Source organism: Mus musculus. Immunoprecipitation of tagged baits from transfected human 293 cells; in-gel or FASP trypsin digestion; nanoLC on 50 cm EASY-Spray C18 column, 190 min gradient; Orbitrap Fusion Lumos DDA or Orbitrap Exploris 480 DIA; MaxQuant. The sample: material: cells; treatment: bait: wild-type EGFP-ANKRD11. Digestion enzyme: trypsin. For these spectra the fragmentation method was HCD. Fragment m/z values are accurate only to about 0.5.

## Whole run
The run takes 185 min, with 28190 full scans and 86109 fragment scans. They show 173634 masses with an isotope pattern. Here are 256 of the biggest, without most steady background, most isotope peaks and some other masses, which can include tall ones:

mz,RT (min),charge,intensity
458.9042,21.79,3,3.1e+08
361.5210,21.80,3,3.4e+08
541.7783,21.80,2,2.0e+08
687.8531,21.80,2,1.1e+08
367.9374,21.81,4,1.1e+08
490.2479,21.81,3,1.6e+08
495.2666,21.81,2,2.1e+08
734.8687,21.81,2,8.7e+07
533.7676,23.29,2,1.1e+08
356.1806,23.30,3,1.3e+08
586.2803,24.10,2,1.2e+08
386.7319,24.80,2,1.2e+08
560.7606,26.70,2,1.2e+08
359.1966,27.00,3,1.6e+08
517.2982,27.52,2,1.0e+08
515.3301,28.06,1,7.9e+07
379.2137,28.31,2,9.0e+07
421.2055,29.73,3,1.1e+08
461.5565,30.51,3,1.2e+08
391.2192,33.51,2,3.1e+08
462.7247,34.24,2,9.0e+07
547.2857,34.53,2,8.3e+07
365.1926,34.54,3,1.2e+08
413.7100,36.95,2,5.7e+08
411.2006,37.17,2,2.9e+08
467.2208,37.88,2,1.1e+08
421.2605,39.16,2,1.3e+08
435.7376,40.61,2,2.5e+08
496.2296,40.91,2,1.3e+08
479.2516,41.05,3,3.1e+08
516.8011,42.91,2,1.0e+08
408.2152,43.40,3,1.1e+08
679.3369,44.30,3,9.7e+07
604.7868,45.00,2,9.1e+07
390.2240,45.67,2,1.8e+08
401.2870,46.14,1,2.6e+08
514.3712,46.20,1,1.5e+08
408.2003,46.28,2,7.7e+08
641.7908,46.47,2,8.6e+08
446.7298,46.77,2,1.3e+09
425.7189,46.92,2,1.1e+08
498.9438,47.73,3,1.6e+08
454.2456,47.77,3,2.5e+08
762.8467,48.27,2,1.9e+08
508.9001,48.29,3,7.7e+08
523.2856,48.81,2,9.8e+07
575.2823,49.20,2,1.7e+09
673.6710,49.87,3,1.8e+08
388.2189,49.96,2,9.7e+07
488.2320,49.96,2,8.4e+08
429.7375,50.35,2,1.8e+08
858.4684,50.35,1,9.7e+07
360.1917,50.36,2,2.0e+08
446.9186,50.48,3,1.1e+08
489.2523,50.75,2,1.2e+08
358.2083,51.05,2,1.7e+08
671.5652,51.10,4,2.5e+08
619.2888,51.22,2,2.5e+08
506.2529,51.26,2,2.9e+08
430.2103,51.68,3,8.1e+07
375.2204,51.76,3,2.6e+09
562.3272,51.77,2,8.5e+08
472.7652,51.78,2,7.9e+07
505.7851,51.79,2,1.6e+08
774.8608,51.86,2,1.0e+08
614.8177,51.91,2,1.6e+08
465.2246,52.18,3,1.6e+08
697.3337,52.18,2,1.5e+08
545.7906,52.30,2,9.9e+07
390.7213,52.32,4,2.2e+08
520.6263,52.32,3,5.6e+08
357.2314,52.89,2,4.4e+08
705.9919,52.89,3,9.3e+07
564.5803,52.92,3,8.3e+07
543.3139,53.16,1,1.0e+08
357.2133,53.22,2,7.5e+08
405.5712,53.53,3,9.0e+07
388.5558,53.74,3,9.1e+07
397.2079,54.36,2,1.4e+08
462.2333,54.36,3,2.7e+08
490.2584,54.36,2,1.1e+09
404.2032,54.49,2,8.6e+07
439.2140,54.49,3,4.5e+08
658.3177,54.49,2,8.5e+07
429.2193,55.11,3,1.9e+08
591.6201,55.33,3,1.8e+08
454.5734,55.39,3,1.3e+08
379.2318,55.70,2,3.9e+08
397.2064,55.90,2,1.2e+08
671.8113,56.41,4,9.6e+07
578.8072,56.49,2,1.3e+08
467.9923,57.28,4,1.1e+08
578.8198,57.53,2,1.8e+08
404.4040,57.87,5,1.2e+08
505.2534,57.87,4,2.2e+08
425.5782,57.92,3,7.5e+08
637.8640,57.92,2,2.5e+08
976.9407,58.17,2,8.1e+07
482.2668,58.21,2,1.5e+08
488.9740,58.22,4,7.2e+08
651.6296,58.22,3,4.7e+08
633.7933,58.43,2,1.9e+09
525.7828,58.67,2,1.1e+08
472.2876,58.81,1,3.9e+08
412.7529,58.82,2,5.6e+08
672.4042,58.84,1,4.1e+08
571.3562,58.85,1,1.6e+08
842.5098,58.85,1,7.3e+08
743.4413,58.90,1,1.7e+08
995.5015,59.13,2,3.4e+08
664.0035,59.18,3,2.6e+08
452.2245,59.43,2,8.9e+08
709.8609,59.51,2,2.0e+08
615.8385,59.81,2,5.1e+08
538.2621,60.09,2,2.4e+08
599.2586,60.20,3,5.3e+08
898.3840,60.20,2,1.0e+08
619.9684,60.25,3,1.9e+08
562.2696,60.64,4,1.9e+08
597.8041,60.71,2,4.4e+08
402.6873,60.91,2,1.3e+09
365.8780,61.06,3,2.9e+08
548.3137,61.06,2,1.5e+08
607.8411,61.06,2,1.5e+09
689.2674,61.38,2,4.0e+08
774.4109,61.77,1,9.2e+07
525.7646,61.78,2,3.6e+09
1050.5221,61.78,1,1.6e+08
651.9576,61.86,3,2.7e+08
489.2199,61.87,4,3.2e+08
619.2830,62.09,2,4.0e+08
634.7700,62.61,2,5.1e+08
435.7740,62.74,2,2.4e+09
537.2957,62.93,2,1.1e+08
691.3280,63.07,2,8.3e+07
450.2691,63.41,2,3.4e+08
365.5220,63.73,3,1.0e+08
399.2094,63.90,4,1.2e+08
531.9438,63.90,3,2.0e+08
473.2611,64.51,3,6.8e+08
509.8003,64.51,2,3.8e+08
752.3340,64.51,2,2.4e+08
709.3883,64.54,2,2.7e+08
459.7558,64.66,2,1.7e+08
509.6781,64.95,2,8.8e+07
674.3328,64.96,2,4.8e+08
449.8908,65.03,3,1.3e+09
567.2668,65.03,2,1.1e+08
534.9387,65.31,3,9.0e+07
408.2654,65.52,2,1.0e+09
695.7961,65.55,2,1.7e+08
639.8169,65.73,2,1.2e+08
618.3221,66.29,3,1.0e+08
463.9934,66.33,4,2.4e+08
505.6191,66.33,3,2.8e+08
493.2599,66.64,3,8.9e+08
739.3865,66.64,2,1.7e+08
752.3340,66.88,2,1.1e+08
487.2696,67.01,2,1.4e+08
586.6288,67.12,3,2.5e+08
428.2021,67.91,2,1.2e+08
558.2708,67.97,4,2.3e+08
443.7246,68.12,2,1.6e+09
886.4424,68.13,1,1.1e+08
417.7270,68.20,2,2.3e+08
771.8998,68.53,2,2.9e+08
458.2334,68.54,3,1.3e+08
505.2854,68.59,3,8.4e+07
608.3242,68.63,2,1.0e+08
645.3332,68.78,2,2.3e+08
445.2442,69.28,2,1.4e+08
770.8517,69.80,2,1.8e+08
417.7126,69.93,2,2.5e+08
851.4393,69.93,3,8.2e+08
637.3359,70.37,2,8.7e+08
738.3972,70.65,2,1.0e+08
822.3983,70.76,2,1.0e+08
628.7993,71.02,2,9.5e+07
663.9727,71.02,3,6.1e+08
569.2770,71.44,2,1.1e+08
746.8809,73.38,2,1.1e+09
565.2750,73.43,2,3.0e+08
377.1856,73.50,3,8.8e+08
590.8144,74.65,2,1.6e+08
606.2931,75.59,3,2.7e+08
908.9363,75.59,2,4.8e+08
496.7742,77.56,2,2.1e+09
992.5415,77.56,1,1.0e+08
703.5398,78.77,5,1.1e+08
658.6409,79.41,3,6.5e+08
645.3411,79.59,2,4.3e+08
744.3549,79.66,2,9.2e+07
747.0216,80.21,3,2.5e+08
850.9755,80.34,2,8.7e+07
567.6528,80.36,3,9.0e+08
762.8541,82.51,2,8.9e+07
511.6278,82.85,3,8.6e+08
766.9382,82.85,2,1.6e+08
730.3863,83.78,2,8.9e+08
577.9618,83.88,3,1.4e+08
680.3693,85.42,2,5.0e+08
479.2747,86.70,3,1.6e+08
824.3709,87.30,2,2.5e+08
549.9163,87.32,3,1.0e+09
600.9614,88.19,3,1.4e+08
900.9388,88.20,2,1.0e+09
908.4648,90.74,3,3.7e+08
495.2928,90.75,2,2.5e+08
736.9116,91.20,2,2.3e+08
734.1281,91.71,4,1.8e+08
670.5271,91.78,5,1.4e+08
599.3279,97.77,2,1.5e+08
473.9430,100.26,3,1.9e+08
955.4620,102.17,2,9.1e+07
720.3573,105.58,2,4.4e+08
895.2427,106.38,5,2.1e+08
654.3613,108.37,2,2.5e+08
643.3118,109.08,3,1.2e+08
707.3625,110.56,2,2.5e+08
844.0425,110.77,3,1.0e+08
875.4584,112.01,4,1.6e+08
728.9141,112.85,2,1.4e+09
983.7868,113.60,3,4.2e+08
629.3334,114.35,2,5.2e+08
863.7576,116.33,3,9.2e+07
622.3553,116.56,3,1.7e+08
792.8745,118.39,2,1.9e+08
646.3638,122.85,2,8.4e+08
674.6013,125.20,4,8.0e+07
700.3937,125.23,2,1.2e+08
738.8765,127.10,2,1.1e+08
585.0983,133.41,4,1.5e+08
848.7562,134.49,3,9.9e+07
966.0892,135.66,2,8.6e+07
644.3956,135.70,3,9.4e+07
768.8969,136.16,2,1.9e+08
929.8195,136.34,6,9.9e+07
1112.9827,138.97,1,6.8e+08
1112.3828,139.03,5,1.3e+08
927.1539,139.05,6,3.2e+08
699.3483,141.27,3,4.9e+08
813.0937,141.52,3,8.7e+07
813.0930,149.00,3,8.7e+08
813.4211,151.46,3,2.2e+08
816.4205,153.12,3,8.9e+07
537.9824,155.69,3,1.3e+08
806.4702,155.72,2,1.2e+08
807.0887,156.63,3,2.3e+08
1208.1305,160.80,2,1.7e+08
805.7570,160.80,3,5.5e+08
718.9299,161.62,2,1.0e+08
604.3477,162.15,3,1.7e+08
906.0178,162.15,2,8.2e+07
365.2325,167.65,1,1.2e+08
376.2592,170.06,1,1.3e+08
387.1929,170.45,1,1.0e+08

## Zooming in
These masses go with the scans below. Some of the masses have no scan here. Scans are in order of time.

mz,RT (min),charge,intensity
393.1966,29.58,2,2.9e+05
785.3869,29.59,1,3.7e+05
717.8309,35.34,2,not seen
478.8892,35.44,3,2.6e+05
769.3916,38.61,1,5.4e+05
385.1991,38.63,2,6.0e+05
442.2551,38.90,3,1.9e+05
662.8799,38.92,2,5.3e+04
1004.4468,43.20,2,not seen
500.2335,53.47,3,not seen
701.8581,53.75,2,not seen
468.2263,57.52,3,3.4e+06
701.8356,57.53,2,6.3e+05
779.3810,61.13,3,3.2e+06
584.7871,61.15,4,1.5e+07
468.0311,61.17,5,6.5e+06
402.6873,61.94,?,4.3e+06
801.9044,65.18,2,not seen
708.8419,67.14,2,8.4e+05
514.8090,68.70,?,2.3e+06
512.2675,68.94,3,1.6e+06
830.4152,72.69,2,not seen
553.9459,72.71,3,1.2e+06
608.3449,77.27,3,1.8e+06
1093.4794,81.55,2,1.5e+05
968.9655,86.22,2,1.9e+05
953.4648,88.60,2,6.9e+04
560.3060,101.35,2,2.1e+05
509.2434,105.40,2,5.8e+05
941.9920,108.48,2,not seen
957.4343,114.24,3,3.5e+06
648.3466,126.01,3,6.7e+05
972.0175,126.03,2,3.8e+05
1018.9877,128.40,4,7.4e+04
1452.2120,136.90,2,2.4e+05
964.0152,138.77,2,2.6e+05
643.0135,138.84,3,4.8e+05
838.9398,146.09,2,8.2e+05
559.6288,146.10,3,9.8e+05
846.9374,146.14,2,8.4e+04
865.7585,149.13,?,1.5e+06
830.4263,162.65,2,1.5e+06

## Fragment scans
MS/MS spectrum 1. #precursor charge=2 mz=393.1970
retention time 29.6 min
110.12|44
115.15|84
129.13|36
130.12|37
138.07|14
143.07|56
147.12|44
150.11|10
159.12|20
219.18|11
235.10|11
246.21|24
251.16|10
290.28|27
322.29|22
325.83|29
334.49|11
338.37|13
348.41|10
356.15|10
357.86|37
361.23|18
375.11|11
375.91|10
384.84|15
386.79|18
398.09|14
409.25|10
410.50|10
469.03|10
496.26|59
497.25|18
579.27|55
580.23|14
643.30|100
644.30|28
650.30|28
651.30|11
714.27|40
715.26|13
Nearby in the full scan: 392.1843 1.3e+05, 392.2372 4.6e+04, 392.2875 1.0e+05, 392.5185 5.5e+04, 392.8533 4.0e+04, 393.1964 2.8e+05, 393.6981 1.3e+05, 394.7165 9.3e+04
Hits:
1. AAM(+15.99)SYVK, probability 99%
Ion assignments:
| m/z | ion |
|---|---|
| 147.12 | y1 |
| 246.21 | y2 |
| 409.25 | y3 |
| 496.26 | y4 |
| 643.30 | y5 |
| 322.29 | y5++ |
| 714.27 | y6 |
| 357.86 | y6++ |
| 143.07 | b2 |
| 129.13 | y1-H2O |
| 130.12 | y1-NH3 |
| 115.15 | a2 |
| 497.25 | y4 isotope |
| 644.30 | y5 isotope |
| 715.26 | y6 isotope |

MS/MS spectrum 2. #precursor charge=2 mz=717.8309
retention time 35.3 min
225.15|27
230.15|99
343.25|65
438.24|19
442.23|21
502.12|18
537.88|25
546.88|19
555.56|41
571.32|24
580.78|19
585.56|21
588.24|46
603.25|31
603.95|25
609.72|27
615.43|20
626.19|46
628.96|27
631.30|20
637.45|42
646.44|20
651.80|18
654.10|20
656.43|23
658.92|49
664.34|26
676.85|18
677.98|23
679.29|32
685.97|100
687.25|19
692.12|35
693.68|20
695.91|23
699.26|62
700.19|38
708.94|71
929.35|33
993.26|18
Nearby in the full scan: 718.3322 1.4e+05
Hits:
1. TQLVTM(+15.99)C(+57.02)HM(+15.99)GPK, probability 90%
Ion assignments:
| m/z | ion |
|---|---|
| 993.26 | y8 |
| 546.88 | y9++ |
| 603.25 | y10++ |
| 230.15 | b2 |
| 343.25 | b3 |
| 442.23 | b4 |
| 708.94 | prec-H2O++ |

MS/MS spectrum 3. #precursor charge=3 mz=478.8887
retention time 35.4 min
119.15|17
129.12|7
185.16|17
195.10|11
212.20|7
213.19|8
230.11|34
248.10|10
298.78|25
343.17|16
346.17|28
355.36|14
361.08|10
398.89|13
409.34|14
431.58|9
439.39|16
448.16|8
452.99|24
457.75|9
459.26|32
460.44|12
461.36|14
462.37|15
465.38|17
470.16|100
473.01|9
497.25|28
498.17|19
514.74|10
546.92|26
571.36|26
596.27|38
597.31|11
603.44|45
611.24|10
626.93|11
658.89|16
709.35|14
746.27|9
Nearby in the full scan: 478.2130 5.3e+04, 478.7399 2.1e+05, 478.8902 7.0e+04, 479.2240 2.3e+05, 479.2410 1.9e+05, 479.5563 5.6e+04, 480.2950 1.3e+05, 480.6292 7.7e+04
Same neutral mass as scan 2, at another charge and at about the same time. The peaks in common include scan 2's b2, b3, y9++ and y10++.
Hits:
1. TQLVTM(+15.99)C(+57.02)HM(+15.99)GPK, probability 90%
Ion assignments:
| m/z | ion |
|---|---|
| 448.16 | y4 |
| 497.25 | y8++ |
| 546.92 | y9++ |
| 603.44 | y10++ |
| 230.11 | b2 |
| 343.17 | b3 |
| 346.17 | b6++ |
| 596.27 | b10++ |
| 129.12 | y1-H2O |
| 212.20 | b2-H2O |
| 473.01 | prec-H2O+++ |

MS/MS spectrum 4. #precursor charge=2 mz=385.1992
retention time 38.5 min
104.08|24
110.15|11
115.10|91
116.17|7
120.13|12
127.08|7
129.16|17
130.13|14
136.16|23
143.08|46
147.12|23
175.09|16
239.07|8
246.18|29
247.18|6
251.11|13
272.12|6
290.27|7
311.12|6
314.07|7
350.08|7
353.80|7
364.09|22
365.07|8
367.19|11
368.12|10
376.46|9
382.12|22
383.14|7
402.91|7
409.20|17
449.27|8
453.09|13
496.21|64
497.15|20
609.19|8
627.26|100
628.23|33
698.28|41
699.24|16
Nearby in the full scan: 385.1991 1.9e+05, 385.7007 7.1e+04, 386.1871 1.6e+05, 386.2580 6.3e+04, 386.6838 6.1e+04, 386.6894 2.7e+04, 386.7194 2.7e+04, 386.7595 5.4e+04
Relative to scan 1, the neutral mass is about 16.00 Da lighter. Shared peaks include scan 1's b2, y1, y2, y3 and y4. Moved by the same mass, divided by the ion's charge: scan 1's y5 to 627.26, y5++ to 314.07, y6 to 698.28.
Hits:
1. AAMSYVK, probability 99%
Ion assignments:
| m/z | ion |
|---|---|
| 147.12 | y1 |
| 246.18 | y2 |
| 409.20 | y3 |
| 496.21 | y4 |
| 627.26 | y5 |
| 314.07 | y5++ |
| 698.28 | y6 |
| 143.08 | b2 |
| 129.16 | y1-H2O |
| 609.19 | y5-H2O |
| 115.10 | a2 |
| 376.46 | prec-H2O++ |
| 104.08 | M immonium |
| 136.16 | Y immonium |
| 497.15 | y4 isotope |
| 628.23 | y5 isotope |
| 699.24 | y6 isotope |

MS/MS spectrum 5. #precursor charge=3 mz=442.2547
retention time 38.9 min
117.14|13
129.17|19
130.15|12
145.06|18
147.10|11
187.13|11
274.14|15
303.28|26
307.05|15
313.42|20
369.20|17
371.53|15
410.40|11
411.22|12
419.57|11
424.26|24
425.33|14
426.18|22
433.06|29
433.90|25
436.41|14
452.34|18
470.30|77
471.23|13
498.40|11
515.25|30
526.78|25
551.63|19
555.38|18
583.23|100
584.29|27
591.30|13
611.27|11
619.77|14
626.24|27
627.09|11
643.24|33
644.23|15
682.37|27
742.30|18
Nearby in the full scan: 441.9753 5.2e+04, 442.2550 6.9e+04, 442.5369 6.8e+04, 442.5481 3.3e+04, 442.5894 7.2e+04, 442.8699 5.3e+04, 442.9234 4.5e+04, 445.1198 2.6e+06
Hits:
1. RVLTIVQAHC(+57.02)K, probability 99%
Ion assignments:
| m/z | ion |
|---|---|
| 147.10 | y1 |
| 307.05 | y2 |
| 515.25 | y4 |
| 643.24 | y5 |
| 742.30 | y6 |
| 369.20 | b3 |
| 470.30 | b4 |
| 583.23 | b5 |
| 682.37 | b6 |
| 426.18 | y3-H2O |
| 626.24 | y5-NH3 |
| 436.41 | prec-H2O+++ |
| 471.23 | b4 isotope |
| 584.29 | b5 isotope |
| 627.09 | y5-NH3 isotope |
| 644.23 | y5 isotope |

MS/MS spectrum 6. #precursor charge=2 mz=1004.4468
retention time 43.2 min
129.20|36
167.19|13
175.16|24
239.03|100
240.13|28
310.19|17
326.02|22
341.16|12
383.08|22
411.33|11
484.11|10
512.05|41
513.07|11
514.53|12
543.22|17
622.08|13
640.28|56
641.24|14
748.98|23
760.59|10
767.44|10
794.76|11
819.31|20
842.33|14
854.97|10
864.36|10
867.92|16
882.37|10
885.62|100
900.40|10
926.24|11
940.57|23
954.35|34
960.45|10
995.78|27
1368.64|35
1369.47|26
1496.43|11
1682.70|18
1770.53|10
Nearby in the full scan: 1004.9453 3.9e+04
Hits:
1. THSGEKPYEC(+57.02)YIC(+57.02)HAR, probability 99%
Ion assignments:
| m/z | ion |
|---|---|
| 175.16 | y1 |
| 543.22 | y4 |
| 819.31 | y6 |
| 1368.64 | y10 |
| 748.98 | y11++ |
| 1682.70 | y13 |
| 842.33 | y13++ |
| 885.62 | y14++ |
| 954.35 | y15++ |
| 239.03 | b2 |
| 326.02 | b3 |
| 512.05 | b5 |
| 640.28 | b6 |
| 900.40 | b8 |
| 622.08 | b6-H2O |
| 882.37 | b8-H2O |
| 484.11 | a5 |
| 383.08 | b4 or y3 |
| 513.07 | b5 isotope |
| 641.24 | b6 isotope |
| 1369.47 | y10 isotope |

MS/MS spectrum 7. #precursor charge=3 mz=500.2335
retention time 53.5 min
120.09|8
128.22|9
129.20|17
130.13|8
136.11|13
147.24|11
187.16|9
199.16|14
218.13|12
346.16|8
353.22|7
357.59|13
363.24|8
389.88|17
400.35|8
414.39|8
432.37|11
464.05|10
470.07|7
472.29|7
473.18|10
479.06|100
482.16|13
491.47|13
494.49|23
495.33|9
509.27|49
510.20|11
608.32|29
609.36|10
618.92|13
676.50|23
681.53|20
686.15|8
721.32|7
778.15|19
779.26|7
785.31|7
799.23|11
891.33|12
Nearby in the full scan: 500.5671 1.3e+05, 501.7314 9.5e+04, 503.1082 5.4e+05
Hits:
1. M(+15.99)DDREDLVYQAK, probability 99%
Ion assignments:
| m/z | ion |
|---|---|
| 147.24 | y1 |
| 218.13 | y2 |
| 346.16 | y3 |
| 509.27 | y4 |
| 608.32 | y5 |
| 721.32 | y6 |
| 618.92 | y10++ |
| 676.50 | y11++ |
| 778.15 | b6 |
| 389.88 | b6++ |
| 891.33 | b7 |
| 120.09 | a1 |
| 494.49 | prec-H2O+++ |
| 136.11 | Y immonium |
| 510.20 | y4 isotope |
| 609.36 | y5 isotope |
| 779.26 | b6 isotope |

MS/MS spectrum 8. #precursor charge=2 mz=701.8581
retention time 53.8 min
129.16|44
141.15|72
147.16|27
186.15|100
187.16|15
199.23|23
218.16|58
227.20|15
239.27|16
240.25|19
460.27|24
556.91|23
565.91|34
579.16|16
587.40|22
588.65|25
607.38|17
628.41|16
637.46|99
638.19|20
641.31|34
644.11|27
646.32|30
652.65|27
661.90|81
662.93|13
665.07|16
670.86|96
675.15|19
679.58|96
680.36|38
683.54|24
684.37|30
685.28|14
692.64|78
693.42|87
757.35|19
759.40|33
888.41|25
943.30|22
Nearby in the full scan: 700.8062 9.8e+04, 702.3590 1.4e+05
Hits:
1. K(+57.02)AEEELGELEAK, probability 65%
Ion assignments:
| m/z | ion |
|---|---|
| 147.16 | y1 |
| 218.16 | y2 |
| 460.27 | y4 |
| 646.32 | y6 |
| 759.40 | y7 |
| 888.41 | y8 |
| 757.35 | b6 |
| 943.30 | b8 |
| 129.16 | y1-H2O |
| 239.27 | b2-H2O |
| 240.25 | b2-NH3 |
| 692.64 | prec-H2O++ |

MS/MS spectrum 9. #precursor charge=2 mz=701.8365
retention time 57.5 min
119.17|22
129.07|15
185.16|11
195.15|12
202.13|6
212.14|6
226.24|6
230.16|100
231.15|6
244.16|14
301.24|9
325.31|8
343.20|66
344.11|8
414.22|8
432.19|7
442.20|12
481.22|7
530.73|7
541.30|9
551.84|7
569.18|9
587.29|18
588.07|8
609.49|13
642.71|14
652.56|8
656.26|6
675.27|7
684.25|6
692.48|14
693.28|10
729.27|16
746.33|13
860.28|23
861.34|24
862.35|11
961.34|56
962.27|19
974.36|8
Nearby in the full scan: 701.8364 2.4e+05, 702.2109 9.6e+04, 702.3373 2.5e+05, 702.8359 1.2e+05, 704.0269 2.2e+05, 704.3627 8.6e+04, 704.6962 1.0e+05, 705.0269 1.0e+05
Compared with scan 3, this peptide measures about 31.99 Da lighter. Shared peaks include that scan's b2 and b3. Moved by the same mass, divided by the ion's charge: scan 3's y8++ to 481.22, y9++ to 530.73, y10++ to 587.29.
Hits:
1. TQLVTMC(+57.02)HMGPK, probability 99%
Ion assignments:
| m/z | ion |
|---|---|
| 244.16 | y2 |
| 301.24 | y3 |
| 432.19 | y4 |
| 569.18 | y5 |
| 729.27 | y6 |
| 860.28 | y7 |
| 961.34 | y8 |
| 481.22 | y8++ |
| 530.73 | y9++ |
| 587.29 | y10++ |
| 230.16 | b2 |
| 343.20 | b3 |
| 442.20 | b4 |
| 551.84 | b9++ |
| 129.07 | y1-H2O |
| 226.24 | y2-H2O |
| 212.14 | b2-H2O |
| 656.26 | b6-H2O |
| 202.13 | a2 |
| 962.27 | y8 isotope |

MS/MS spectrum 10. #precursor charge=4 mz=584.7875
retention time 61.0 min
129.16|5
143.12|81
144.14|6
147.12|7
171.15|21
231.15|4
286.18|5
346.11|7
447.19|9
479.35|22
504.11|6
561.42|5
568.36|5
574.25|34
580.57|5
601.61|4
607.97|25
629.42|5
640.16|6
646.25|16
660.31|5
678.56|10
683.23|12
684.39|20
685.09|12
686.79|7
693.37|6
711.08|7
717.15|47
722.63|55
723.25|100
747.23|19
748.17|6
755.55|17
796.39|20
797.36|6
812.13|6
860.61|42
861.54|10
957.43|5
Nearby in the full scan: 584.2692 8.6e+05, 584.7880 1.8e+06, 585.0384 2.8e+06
Hits:
1. GLDDDTPLHDAANNGHYK(+57.02)VVK, probability 60%
2. GLDDDTPLHDAANNGH(+57.02)YKVVK, probability 10%
The doubt is over which residue is modified.
Ion assignments for the leading candidate:
| m/z | ion |
|---|---|
| 147.12 | y1 |
| 693.37 | y5 |
| 629.42 | y11++ |
| 686.79 | y12++ |
| 755.55 | y13++ |
| 504.11 | y13+++ |
| 812.13 | y14++ |
| 860.61 | y15++ |
| 574.25 | y15+++ |
| 607.97 | y16+++ |
| 646.25 | y17+++ |
| 684.39 | y18+++ |
| 722.63 | y19+++ |
| 171.15 | b2 |
| 286.18 | b3 |
| 129.16 | y1-H2O |
| 143.12 | a2 |
| 580.57 | prec-H2O++++ |

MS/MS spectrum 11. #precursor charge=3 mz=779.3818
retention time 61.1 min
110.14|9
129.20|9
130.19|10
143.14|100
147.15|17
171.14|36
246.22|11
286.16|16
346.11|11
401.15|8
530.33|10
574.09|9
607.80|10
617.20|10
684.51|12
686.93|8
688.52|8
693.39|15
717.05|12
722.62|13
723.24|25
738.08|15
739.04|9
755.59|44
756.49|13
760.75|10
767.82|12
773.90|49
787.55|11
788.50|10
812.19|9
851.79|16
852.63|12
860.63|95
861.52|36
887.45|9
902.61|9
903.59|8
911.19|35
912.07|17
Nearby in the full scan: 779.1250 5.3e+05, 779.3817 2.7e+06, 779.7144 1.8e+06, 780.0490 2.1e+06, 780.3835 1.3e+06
Hits:
1. GLDDDTPLHDAANNGHYK(+57.02)VVK, probability 70%
Ion assignments:
| m/z | ion |
|---|---|
| 147.15 | y1 |
| 246.22 | y2 |
| 530.33 | y4 |
| 693.39 | y5 |
| 887.45 | y7 |
| 686.93 | y12++ |
| 755.59 | y13++ |
| 812.19 | y14++ |
| 860.63 | y15++ |
| 574.09 | y15+++ |
| 911.19 | y16++ |
| 607.80 | y16+++ |
| 684.51 | y18+++ |
| 171.14 | b2 |
| 286.16 | b3 |
| 401.15 | b4 |
| 617.20 | b6 |
| 129.20 | y1-H2O |
| 143.14 | a2 |
| 110.14 | H immonium |

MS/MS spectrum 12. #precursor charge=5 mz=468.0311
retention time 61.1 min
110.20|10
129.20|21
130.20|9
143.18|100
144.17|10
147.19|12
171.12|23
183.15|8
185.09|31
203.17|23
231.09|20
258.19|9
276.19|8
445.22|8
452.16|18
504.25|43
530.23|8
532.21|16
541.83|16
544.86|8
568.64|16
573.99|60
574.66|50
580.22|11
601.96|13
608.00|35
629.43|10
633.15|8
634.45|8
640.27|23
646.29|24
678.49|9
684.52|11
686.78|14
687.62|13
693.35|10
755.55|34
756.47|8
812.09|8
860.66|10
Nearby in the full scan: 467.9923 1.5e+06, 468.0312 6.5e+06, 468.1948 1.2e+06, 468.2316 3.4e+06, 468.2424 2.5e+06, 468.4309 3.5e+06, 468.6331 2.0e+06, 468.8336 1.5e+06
Hits:
1. GLDDDTPLHDAANNGHYK(+57.02)VVK, probability 60%
2. GLDDDTPLHDAANNGH(+57.02)YKVVK, probability 5%
The doubt is over which residue is modified.
Ion assignments for the leading candidate:
| m/z | ion |
|---|---|
| 147.19 | y1 |
| 530.23 | y4 |
| 693.35 | y5 |
| 629.43 | y11++ |
| 686.78 | y12++ |
| 755.55 | y13++ |
| 504.25 | y13+++ |
| 812.09 | y14++ |
| 541.83 | y14+++ |
| 860.66 | y15++ |
| 573.99 | y15+++ |
| 608.00 | y16+++ |
| 646.29 | y17+++ |
| 684.52 | y18+++ |
| 171.12 | b2 |
| 129.20 | y1-H2O |
| 143.18 | a2 |
| 258.19 | a3 |
| 110.20 | H immonium |

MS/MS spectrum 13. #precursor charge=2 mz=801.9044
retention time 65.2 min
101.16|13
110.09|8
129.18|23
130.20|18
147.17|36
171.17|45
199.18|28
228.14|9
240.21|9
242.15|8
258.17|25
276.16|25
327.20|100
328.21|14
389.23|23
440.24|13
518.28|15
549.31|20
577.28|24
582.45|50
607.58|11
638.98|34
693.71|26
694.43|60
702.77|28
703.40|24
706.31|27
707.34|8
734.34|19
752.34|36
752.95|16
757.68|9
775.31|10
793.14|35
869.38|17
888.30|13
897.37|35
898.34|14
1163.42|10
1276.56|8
Hits:
1. VVQLHEYSEELEK, probability 99%
Ion assignments:
| m/z | ion |
|---|---|
| 147.17 | y1 |
| 276.16 | y2 |
| 389.23 | y3 |
| 518.28 | y4 |
| 734.34 | y6 |
| 897.37 | y7 |
| 1163.42 | y9 |
| 582.45 | y9++ |
| 1276.56 | y10 |
| 638.98 | y10++ |
| 702.77 | y11++ |
| 752.34 | y12++ |
| 199.18 | b2 |
| 327.20 | b3 |
| 440.24 | b4 |
| 577.28 | b5 |
| 706.31 | b6 |
| 869.38 | b7 |
| 129.18 | y1-H2O |
| 258.17 | y2-H2O |
| 171.17 | a2 |
| 549.31 | a5 |
| 793.14 | prec-H2O++ |
| 110.09 | H immonium |
| 707.34 | b6 isotope |
| 898.34 | y7 isotope |

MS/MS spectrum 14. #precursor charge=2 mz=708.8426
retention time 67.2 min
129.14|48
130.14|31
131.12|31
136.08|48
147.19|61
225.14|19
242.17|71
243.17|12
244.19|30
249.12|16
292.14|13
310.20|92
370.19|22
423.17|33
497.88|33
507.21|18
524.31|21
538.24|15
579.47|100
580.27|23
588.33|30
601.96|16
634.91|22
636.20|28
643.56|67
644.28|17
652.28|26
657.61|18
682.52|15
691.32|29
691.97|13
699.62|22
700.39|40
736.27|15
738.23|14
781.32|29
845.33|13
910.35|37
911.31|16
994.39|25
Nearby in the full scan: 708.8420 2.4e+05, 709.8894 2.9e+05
Hits:
1. LQQHENEDIYK, probability 99%
Ion assignments:
| m/z | ion |
|---|---|
| 147.19 | y1 |
| 310.20 | y2 |
| 423.17 | y3 |
| 538.24 | y4 |
| 781.32 | y6 |
| 910.35 | y7 |
| 524.31 | y8++ |
| 588.33 | y9++ |
| 652.28 | y10++ |
| 242.17 | b2 |
| 370.19 | b3 |
| 507.21 | b4 |
| 636.20 | b5 |
| 994.39 | b8 |
| 497.88 | b8++ |
| 129.14 | y1-H2O |
| 292.14 | y2-H2O |
| 225.14 | b2-NH3 |
| 699.62 | prec-H2O++ |
| 136.08 | Y immonium |
| 911.31 | y7 isotope |

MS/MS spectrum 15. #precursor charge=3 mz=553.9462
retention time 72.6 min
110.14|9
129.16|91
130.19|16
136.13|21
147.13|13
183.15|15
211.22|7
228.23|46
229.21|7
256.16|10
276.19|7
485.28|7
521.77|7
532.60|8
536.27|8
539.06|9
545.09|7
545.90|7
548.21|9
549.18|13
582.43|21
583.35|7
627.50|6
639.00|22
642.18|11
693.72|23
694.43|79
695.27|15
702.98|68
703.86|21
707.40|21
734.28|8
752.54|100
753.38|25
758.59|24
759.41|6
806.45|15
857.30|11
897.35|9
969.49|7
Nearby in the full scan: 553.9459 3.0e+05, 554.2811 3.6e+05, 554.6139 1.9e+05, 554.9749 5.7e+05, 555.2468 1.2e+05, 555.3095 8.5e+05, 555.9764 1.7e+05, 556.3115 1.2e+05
Compared with scan 13, this peptide measures about 57.02 Da heavier. The peaks in common include that scan's y1, y2, y6, y7, y9++, y10++, y11++ and y12++. Moved by the same mass: that scan's b2 to 256.16.
Hits:
1. (+57.02)-VVQLHEYSEELEK, probability 85%
Ion assignments:
| m/z | ion |
|---|---|
| 147.13 | y1 |
| 276.19 | y2 |
| 734.28 | y6 |
| 897.35 | y7 |
| 582.43 | y9++ |
| 639.00 | y10++ |
| 702.98 | y11++ |
| 752.54 | y12++ |
| 256.16 | b2 |
| 627.50 | b10-H2O++ |
| 228.23 | a2 |
| 129.16 | a1 or y1-H2O |
| 548.21 | prec-H2O+++ |
| 110.14 | H immonium |
| 136.13 | Y immonium |

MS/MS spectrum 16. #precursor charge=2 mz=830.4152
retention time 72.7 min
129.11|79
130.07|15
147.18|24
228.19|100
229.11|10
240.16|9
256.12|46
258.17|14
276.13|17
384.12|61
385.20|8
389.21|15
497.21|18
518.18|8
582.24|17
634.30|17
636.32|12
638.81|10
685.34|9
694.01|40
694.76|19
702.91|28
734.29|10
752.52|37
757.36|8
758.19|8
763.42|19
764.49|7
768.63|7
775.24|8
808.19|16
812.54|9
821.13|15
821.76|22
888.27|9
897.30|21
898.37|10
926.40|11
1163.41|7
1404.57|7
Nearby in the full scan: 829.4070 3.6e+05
The same neutral mass as scan 15, at another charge and at about the same time. Shared peaks include that scan's y1, y2, y6, y7, y9++, y10++, y11++ and y12++.
Hits:
1. (+57.02)-VVQLHEYSEELEK, probability 90%
Ion assignments:
| m/z | ion |
|---|---|
| 147.18 | y1 |
| 276.13 | y2 |
| 389.21 | y3 |
| 518.18 | y4 |
| 734.29 | y6 |
| 897.30 | y7 |
| 1163.41 | y9 |
| 582.24 | y9++ |
| 638.81 | y10++ |
| 1404.57 | y11 |
| 702.91 | y11++ |
| 752.52 | y12++ |
| 256.12 | b2 |
| 384.12 | b3 |
| 497.21 | b4 |
| 634.30 | b5 |
| 763.42 | b6 |
| 926.40 | b7 |
| 636.32 | b10++ |
| 757.36 | b12++ |
| 258.17 | y2-H2O |
| 694.01 | y11-H2O++ |
| 129.11 | a1 |
| 228.19 | a2 |
| 821.13 | prec-H2O++ |
| 385.20 | b3 isotope |
| 764.49 | b6 isotope |
| 898.37 | y7 isotope |

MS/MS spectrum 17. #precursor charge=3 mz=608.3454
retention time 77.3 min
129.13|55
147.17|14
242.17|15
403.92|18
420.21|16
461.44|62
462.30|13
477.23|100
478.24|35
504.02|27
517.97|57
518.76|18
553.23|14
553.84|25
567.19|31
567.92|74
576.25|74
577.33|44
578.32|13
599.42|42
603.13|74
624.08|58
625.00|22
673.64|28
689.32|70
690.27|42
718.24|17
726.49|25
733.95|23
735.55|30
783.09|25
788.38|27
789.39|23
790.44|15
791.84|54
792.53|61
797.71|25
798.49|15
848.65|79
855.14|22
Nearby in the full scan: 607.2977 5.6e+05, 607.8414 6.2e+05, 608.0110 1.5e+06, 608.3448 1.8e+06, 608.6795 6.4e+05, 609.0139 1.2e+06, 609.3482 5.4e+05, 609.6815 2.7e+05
Hits:
1. TKFAPIMITM(+15.99)PKTSLK, probability 55%
Ion assignments:
| m/z | ion |
|---|---|
| 147.17 | y1 |
| 576.25 | y5 |
| 673.64 | y6 |
| 461.44 | y8++ |
| 517.97 | y9++ |
| 797.71 | y14++ |
| 624.08 | b11++ |
| 129.13 | y1-H2O |
| 242.17 | y2-H2O |
| 420.21 | a4 |

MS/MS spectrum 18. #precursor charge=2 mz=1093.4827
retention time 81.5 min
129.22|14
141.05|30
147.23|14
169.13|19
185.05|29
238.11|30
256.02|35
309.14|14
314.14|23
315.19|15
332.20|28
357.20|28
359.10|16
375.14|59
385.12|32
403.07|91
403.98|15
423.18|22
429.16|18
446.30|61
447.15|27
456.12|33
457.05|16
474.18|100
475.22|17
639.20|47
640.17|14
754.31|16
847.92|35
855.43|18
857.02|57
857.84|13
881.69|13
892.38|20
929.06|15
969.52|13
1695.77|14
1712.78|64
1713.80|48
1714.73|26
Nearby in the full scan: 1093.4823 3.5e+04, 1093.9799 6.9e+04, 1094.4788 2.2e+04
Hits:
1. APSFAPSSSVDGNNTDSEFEK, probability 99%
Ion assignments:
| m/z | ion |
|---|---|
| 147.23 | y1 |
| 423.18 | y3 |
| 639.20 | y5 |
| 754.31 | y6 |
| 855.43 | y7 |
| 969.52 | y8 |
| 1712.78 | y16 |
| 857.02 | y16++ |
| 892.38 | y17++ |
| 169.13 | b2 |
| 256.02 | b3 |
| 403.07 | b4 |
| 474.18 | b5 |
| 129.22 | y1-H2O |
| 1695.77 | y16-NH3 |
| 847.92 | y16-H2O++ |
| 238.11 | b3-H2O |
| 385.12 | b4-H2O |
| 456.12 | b5-H2O |
| 141.05 | a2 |
| 375.14 | a4 |
| 446.30 | a5 |
| 403.98 | b4 isotope |
| 475.22 | b5 isotope |
| 1713.80 | y16 isotope |

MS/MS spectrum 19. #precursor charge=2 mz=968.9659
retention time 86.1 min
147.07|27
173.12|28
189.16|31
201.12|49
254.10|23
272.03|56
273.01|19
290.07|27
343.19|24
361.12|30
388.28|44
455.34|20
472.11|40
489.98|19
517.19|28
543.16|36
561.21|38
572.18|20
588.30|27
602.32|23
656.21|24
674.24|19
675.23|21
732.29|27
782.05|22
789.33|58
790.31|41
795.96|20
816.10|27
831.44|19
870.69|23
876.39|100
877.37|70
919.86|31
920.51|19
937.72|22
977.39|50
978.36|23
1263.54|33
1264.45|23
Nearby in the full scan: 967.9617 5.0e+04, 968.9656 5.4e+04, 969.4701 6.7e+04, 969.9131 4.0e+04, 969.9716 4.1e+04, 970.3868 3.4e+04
Hits:
1. EAAW(+31.99)AITNATSGGSAEQIK, probability 90%
Ion assignments:
| m/z | ion |
|---|---|
| 147.07 | y1 |
| 388.28 | y3 |
| 517.19 | y4 |
| 588.30 | y5 |
| 675.23 | y6 |
| 732.29 | y7 |
| 789.33 | y8 |
| 876.39 | y9 |
| 977.39 | y10 |
| 1263.54 | y13 |
| 201.12 | b2 |
| 272.03 | b3 |
| 561.21 | b5 |
| 674.24 | b6 |
| 254.10 | b3-H2O |
| 472.11 | b4-H2O |
| 543.16 | b5-H2O |
| 656.21 | b6-H2O |
| 173.12 | a2 |
| 877.37 | y9 isotope |
| 978.36 | y10 isotope |
| 1264.45 | y13 isotope |

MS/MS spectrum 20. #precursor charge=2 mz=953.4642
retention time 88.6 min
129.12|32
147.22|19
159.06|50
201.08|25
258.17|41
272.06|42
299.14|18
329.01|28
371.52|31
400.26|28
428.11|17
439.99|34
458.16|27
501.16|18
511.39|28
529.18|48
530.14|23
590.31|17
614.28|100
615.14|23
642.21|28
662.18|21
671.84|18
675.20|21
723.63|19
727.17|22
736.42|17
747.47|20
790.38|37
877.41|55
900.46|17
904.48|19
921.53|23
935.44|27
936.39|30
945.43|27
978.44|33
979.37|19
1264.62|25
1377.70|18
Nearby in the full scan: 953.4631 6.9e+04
Relative to scan 19, this peptide measures about 31.00 Da lighter. Recurring here: scan 19's b2, b3 and y1.
Hits:
1. EAAWAITNATSGGSAEQ(+0.98)IK, probability 85%
Ion assignments:
| m/z | ion |
|---|---|
| 147.22 | y1 |
| 790.38 | y8 |
| 877.41 | y9 |
| 978.44 | y10 |
| 1264.62 | y13 |
| 1377.70 | y14 |
| 201.08 | b2 |
| 272.06 | b3 |
| 458.16 | b4 |
| 529.18 | b5 |
| 642.21 | b6 |
| 129.12 | y1-H2O |
| 501.16 | a5 |
| 614.28 | a6 |
| 900.46 | a9 |
| 945.43 | prec-NH3++ |
| 159.06 | W immonium |
| 530.14 | b5 isotope |
| 979.37 | y10 isotope |

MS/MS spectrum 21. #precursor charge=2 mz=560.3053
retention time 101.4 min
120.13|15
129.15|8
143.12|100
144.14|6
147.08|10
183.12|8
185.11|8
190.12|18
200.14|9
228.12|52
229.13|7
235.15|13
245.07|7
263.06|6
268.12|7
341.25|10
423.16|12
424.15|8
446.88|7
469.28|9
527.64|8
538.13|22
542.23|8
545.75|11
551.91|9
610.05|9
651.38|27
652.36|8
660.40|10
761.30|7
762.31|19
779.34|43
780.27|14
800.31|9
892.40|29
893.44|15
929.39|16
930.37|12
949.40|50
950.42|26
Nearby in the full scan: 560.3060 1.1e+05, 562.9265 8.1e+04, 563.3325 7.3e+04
Hits:
1. (+57.02)-LGIQLDFEK, probability 85%
Ion assignments:
| m/z | ion |
|---|---|
| 147.08 | y1 |
| 423.16 | y3 |
| 538.13 | y4 |
| 651.38 | y5 |
| 779.34 | y6 |
| 892.40 | y7 |
| 446.88 | y7++ |
| 949.40 | y8 |
| 228.12 | b2 |
| 341.25 | b3 |
| 469.28 | b4 |
| 129.15 | y1-H2O |
| 761.30 | y6-H2O |
| 762.31 | y6-NH3 |
| 143.12 | a1 |
| 200.14 | a2 |
| 120.13 | F immonium |
| 652.36 | y5 isotope |
| 780.27 | y6 isotope |
| 893.44 | y7 isotope |
| 950.42 | y8 isotope |

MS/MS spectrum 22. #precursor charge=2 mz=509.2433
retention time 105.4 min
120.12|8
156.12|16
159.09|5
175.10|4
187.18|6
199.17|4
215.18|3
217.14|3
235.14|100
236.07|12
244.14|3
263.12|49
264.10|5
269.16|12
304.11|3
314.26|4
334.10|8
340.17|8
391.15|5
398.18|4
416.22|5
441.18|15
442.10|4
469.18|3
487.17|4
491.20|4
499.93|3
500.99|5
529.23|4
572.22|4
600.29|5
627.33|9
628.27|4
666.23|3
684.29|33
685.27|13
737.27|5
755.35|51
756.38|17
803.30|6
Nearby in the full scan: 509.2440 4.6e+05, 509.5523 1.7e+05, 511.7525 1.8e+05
Hits:
1. DFAGWTALH, probability 99%
Ion assignments:
| m/z | ion |
|---|---|
| 156.12 | y1 |
| 269.16 | y2 |
| 340.17 | y3 |
| 441.18 | y4 |
| 627.33 | y5 |
| 314.26 | y5++ |
| 684.29 | y6 |
| 755.35 | y7 |
| 263.12 | b2 |
| 334.10 | b3 |
| 391.15 | b4 |
| 666.23 | y6-H2O |
| 737.27 | y7-H2O |
| 235.14 | a2 |
| 120.12 | F immonium |
| 159.09 | W immonium |
| 442.10 | y4 isotope |
| 628.27 | y5 isotope |
| 685.27 | y6 isotope |
| 756.38 | y7 isotope |

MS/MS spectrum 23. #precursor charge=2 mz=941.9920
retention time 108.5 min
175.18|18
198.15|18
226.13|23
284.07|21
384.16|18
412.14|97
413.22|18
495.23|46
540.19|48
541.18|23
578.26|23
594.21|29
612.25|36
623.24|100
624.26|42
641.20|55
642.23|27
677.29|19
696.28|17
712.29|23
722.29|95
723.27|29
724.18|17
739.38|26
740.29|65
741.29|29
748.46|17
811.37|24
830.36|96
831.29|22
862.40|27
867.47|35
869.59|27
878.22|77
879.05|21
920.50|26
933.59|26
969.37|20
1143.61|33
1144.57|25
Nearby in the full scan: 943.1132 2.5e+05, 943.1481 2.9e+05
Hits:
1. (+57.02)-APGEQTVPALNLQNAFR, probability 85%
Ion assignments:
| m/z | ion |
|---|---|
| 175.18 | y1 |
| 748.46 | y6 |
| 862.40 | y7 |
| 1143.61 | y10 |
| 878.22 | y16++ |
| 226.13 | b2 |
| 412.14 | b4 |
| 540.19 | b5 |
| 641.20 | b6 |
| 740.29 | b7 |
| 623.24 | b6-H2O |
| 722.29 | b7-H2O |
| 198.15 | a2 |
| 384.16 | a4 |
| 712.29 | a7 |
| 413.22 | b4 isotope |
| 541.18 | b5 isotope |
| 624.26 | b6-H2O isotope |
| 642.23 | b6 isotope |
| 741.29 | b7 isotope |
| 1144.57 | y10 isotope |

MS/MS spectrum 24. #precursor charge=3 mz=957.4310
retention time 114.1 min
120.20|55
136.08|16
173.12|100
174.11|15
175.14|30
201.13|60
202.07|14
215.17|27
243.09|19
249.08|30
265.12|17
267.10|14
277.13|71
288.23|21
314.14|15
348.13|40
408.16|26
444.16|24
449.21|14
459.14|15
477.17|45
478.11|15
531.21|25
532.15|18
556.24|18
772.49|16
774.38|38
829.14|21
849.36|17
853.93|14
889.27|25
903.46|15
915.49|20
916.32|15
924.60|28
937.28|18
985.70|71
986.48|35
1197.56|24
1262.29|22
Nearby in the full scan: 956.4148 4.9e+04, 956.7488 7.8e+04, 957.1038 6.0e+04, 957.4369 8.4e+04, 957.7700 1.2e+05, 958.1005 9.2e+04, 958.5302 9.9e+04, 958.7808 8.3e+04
Hits:
1. SIFEMYEPSELESSHLTDQDNEIR via the M+1 peak, probability 75%
Ion assignments:
| m/z | ion |
|---|---|
| 175.14 | y1 |
| 288.23 | y2 |
| 531.21 | y4 |
| 774.38 | y6 |
| 889.27 | y7 |
| 772.49 | y13++ |
| 829.14 | y14++ |
| 937.28 | y16++ |
| 985.70 | y17++ |
| 201.13 | b2 |
| 348.13 | b3 |
| 477.17 | b4 |
| 459.14 | b4-H2O |
| 173.12 | a2 |
| 449.21 | a4 |
| 120.20 | F immonium |
| 136.08 | Y immonium |
| 478.11 | b4 isotope |

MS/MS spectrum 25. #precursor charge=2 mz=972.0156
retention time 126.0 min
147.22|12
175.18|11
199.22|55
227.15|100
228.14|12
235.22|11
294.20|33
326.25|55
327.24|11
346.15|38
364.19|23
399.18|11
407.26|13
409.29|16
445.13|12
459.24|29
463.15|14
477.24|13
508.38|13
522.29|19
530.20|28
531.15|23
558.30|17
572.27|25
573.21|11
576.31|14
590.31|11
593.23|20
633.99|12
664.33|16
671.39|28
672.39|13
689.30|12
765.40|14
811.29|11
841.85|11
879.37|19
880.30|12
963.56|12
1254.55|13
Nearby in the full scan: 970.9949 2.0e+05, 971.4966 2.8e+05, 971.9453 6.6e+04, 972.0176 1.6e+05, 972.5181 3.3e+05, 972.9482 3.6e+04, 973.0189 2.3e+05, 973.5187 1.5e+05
Hits:
1. LIVYTVVEM(+15.99)NTAADIFK, probability 99%
Ion assignments:
| m/z | ion |
|---|---|
| 147.22 | y1 |
| 294.20 | y2 |
| 407.26 | y3 |
| 522.29 | y4 |
| 593.23 | y5 |
| 664.33 | y6 |
| 765.40 | y7 |
| 879.37 | y8 |
| 1254.55 | y11 |
| 227.15 | b2 |
| 326.25 | b3 |
| 590.31 | b5 |
| 689.30 | b6 |
| 576.31 | y5-NH3 |
| 572.27 | b5-H2O |
| 671.39 | b6-H2O |
| 199.22 | a2 |
| 573.21 | b5-H2O isotope |
| 672.39 | b6-H2O isotope |
| 880.30 | y8 isotope |

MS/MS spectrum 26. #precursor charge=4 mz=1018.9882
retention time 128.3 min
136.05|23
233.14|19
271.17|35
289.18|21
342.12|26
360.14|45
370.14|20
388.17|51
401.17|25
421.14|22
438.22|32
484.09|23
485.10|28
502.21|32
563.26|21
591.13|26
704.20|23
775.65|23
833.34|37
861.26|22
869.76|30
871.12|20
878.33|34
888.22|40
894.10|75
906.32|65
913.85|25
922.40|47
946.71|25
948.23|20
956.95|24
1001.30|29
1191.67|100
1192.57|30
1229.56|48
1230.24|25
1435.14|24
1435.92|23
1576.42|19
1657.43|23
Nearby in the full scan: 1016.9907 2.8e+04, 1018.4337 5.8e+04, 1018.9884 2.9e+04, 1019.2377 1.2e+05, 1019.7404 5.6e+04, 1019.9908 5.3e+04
Hits:
1. SGSGVNPYC(+57.02)GLIEEAYGLDKIEFLQSH(+57.02)ENQEIYQK, probability 15%
2. SGSGVNPYC(+57.02)GLIEEAYGLDK(+57.02)IEFLQSHENQEIYQK, probability 10%
The doubt is over which residue is modified.
Ion assignments for the leading candidate:
| m/z | ion |
|---|---|
| 438.22 | y3 |
| 871.12 | y21+++ |
| 913.85 | y22+++ |
| 1435.14 | y23++ |
| 956.95 | y23+++ |
| 1191.67 | y29+++ |
| 1229.56 | y30+++ |
| 289.18 | b4 |
| 388.17 | b5 |
| 502.21 | b6 |
| 878.33 | b17++ |
| 421.14 | y3-NH3 |
| 271.17 | b4-H2O |
| 370.14 | b5-H2O |
| 485.10 | b6-NH3 |
| 360.14 | a5 |
| 922.40 | b9 or y7 |
| 1576.42 | y26++ or b28++ |
| 136.05 | Y immonium |

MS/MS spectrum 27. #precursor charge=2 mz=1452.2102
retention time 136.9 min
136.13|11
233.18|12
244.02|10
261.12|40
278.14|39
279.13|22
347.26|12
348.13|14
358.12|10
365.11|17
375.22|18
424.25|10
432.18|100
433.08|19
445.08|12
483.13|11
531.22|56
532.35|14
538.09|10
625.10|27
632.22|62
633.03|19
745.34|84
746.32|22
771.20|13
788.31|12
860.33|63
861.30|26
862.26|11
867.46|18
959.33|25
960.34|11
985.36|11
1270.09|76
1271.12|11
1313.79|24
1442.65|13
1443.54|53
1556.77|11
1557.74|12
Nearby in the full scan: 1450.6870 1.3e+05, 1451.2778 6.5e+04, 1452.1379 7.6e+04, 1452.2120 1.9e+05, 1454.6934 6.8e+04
Hits: none found

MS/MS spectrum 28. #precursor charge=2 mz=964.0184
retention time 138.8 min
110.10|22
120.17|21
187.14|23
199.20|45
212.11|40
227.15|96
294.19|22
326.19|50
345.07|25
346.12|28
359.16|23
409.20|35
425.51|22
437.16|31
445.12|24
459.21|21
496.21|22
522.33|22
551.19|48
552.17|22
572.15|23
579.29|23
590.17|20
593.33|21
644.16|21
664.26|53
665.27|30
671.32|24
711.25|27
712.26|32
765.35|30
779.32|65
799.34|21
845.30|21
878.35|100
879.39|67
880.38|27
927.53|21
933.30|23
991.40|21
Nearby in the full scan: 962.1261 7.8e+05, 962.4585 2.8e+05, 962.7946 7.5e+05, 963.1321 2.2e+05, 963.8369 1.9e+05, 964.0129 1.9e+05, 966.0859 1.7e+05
Against scan 25, this peptide measures about 15.99 Da lighter. The peaks in common include scan 25's b3, b5, y2, y4, y5, y6, y7 and y8.
Hits:
1. LIVYTVVEMNTAADIFK, probability 98%
Ion assignments:
| m/z | ion |
|---|---|
| 294.19 | y2 |
| 522.33 | y4 |
| 593.33 | y5 |
| 664.26 | y6 |
| 765.35 | y7 |
| 879.39 | y8 |
| 227.15 | b2 |
| 326.19 | b3 |
| 590.17 | b5 |
| 671.32 | b6-H2O |
| 199.20 | a2 |
| 120.17 | F immonium |
| 665.27 | y6 isotope |
| 880.38 | y8 isotope |

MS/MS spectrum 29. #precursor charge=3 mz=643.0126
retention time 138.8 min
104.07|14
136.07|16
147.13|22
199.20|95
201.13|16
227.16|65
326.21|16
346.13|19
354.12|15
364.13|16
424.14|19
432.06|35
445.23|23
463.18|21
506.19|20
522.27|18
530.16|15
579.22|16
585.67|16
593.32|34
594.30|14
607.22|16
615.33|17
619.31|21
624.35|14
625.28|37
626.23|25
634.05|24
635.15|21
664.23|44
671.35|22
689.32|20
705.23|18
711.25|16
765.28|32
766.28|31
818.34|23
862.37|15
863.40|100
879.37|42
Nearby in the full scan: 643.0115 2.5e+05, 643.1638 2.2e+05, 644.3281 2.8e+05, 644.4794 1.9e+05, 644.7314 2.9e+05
Same neutral mass as scan 28, at another charge and at about the same time. Shared peaks include scan 28's b2, b3, y4, y5, y6, y7 and y8.
Hits:
1. LIVYTVVEMNTAADIFK, probability 99%
Ion assignments:
| m/z | ion |
|---|---|
| 147.13 | y1 |
| 522.27 | y4 |
| 593.32 | y5 |
| 664.23 | y6 |
| 765.28 | y7 |
| 879.37 | y8 |
| 506.19 | y9++ |
| 227.16 | b2 |
| 326.21 | b3 |
| 689.32 | b6 |
| 671.35 | b6-H2O |
| 199.20 | a2 |
| 104.07 | M immonium |
| 136.07 | Y immonium |
| 594.30 | y5 isotope |

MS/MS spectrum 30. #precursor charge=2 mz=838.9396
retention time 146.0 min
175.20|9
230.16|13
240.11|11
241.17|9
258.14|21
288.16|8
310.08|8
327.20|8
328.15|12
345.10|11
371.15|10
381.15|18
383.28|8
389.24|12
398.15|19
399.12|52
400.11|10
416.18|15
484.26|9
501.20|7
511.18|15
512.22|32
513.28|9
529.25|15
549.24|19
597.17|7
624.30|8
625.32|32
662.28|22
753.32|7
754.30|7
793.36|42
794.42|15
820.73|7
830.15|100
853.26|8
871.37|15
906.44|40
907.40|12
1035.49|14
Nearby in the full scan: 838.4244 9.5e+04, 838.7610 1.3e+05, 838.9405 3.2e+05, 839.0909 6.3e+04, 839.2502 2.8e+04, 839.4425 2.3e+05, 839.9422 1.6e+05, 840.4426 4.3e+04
Hits:
1. QESALIEIMLC(+57.02)TIR, probability 99%
Ion assignments:
| m/z | ion |
|---|---|
| 175.20 | y1 |
| 288.16 | y2 |
| 389.24 | y3 |
| 549.24 | y4 |
| 662.28 | y5 |
| 793.36 | y6 |
| 906.44 | y7 |
| 1035.49 | y8 |
| 258.14 | b2 |
| 345.10 | b3 |
| 416.18 | b4 |
| 529.25 | b5 |
| 371.15 | y3-H2O |
| 240.11 | b2-H2O |
| 327.20 | b3-H2O |
| 328.15 | b3-NH3 |
| 398.15 | b4-H2O |
| 399.12 | b4-NH3 |
| 511.18 | b5-H2O |
| 512.22 | b5-NH3 |
| 624.30 | b6-H2O |
| 625.32 | b6-NH3 |
| 753.32 | b7-H2O |
| 230.16 | a2 |
| 501.20 | a5 |
| 830.15 | prec-H2O++ |
| 400.11 | b4-NH3 isotope |
| 513.28 | b5-NH3 isotope |
| 794.42 | y6 isotope |
| 907.40 | y7 isotope |

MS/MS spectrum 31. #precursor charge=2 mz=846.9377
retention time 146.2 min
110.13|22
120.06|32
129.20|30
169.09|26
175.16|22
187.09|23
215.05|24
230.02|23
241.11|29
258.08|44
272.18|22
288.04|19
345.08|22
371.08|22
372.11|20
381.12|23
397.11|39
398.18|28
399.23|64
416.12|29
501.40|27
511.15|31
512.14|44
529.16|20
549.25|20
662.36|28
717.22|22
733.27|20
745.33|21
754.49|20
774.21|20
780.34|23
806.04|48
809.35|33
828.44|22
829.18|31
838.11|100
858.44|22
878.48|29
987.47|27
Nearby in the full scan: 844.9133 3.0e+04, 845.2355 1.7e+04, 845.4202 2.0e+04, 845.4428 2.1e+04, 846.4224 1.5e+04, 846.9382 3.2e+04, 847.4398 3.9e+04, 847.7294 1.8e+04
Relative to scan 30, this peptide measures about 16.00 Da heavier. Shared peaks include that scan's b2, b3, b4, b5, y1, y2, y4 and y5. Moved by the same mass: that scan's y6 to 809.35.
Hits:
1. QESALIEIM(+15.99)LC(+57.02)TIR, probability 99%
Ion assignments:
| m/z | ion |
|---|---|
| 175.16 | y1 |
| 288.04 | y2 |
| 549.25 | y4 |
| 662.36 | y5 |
| 809.35 | y6 |
| 258.08 | b2 |
| 345.08 | b3 |
| 416.12 | b4 |
| 529.16 | b5 |
| 241.11 | b2-NH3 |
| 399.23 | b4-NH3 |
| 511.15 | b5-H2O |
| 512.14 | b5-NH3 |
| 230.02 | a2 |
| 838.11 | prec-H2O++ |

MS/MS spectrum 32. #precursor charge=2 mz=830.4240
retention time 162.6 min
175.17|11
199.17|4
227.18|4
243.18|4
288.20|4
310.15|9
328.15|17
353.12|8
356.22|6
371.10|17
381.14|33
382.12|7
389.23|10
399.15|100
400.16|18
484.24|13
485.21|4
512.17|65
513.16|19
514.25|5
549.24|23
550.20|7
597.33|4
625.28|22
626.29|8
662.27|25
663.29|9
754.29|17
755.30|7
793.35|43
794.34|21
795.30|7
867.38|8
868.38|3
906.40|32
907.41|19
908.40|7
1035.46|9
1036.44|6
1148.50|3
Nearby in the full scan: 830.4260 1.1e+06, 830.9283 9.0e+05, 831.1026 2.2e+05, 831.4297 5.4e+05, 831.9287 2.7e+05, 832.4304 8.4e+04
Against scan 30, the neutral mass is about 17.03 Da lighter. The peaks in common include that scan's y1, y2, y3, y4, y5, y6, y7 and y8. Shifted by that mass: that scan's b3 to 328.15, b4 to 399.15, b5 to 512.17.
Hits:
1. (-17.03)-QESALIEIMLC(+57.02)TIR, probability 99%
Ion assignments:
| m/z | ion |
|---|---|
| 175.17 | y1 |
| 288.20 | y2 |
| 389.23 | y3 |
| 549.24 | y4 |
| 662.27 | y5 |
| 793.35 | y6 |
| 906.40 | y7 |
| 1035.46 | y8 |
| 1148.50 | y9 |
| 328.15 | b3 |
| 399.15 | b4 |
| 512.17 | b5 |
| 625.28 | b6 |
| 754.29 | b7 |
| 867.38 | b8 |
| 310.15 | b3-H2O |
| 381.14 | b4-H2O |
| 371.10 | a4 |
| 484.24 | a5 |
| 597.33 | a6 |
| 400.16 | b4 isotope |
| 513.16 | b5 isotope |
| 550.20 | y4 isotope |
| 626.29 | b6 isotope |
| 663.29 | y5 isotope |
| 755.30 | b7 isotope |
| 794.34 | y6 isotope |
| 868.38 | b8 isotope |
| 907.41 | y7 isotope |
| 1036.44 | y8 isotope |

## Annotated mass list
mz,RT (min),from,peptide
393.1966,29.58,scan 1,AAM(+15.99)SYVK
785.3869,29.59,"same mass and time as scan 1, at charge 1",AAM(+15.99)SYVK
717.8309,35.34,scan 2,TQLVTM(+15.99)C(+57.02)HM(+15.99)GPK
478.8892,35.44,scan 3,TQLVTM(+15.99)C(+57.02)HM(+15.99)GPK
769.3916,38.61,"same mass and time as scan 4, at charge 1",AAMSYVK
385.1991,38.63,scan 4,AAMSYVK
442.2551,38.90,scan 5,RVLTIVQAHC(+57.02)K
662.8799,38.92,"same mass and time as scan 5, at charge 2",RVLTIVQAHC(+57.02)K
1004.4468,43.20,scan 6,THSGEKPYEC(+57.02)YIC(+57.02)HAR
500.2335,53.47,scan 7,M(+15.99)DDREDLVYQAK
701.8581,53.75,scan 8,K(+57.02)AEEELGELEAK (uncertain)
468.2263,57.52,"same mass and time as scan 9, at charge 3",TQLVTMC(+57.02)HMGPK
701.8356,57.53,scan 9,TQLVTMC(+57.02)HMGPK
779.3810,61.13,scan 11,GLDDDTPLHDAANNGHYK(+57.02)VVK (uncertain)
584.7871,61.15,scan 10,GLDDDTPLHDAANNGHYK(+57.02)VVK (uncertain)
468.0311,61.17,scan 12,GLDDDTPLHDAANNGHYK(+57.02)VVK (uncertain)
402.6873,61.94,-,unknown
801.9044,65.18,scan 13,VVQLHEYSEELEK
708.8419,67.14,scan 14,LQQHENEDIYK
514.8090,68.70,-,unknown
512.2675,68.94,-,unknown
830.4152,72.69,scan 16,(+57.02)-VVQLHEYSEELEK
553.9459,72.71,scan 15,(+57.02)-VVQLHEYSEELEK
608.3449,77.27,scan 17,TKFAPIMITM(+15.99)PKTSLK (uncertain)
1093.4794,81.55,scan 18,APSFAPSSSVDGNNTDSEFEK
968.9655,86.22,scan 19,EAAW(+31.99)AITNATSGGSAEQIK
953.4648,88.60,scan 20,EAAWAITNATSGGSAEQ(+0.98)IK
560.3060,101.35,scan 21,(+57.02)-LGIQLDFEK
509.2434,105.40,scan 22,DFAGWTALH
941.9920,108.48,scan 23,(+57.02)-APGEQTVPALNLQNAFR
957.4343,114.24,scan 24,SIFEMYEPSELESSHLTDQDNEIR via the M+1 peak (uncertain)
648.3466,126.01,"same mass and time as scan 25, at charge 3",LIVYTVVEM(+15.99)NTAADIFK
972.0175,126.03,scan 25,LIVYTVVEM(+15.99)NTAADIFK
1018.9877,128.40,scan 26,SGSGVNPYC(+57.02)GLIEEAYGLDKIEFLQSH(+57.02)ENQEIYQK (only a guess)
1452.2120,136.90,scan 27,unknown
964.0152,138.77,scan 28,LIVYTVVEMNTAADIFK
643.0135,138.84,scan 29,LIVYTVVEMNTAADIFK
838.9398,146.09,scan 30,QESALIEIMLC(+57.02)TIR
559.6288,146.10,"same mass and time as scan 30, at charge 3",QESALIEIMLC(+57.02)TIR
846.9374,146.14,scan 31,QESALIEIM(+15.99)LC(+57.02)TIR
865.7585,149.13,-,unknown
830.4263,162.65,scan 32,(-17.03)-QESALIEIMLC(+57.02)TIR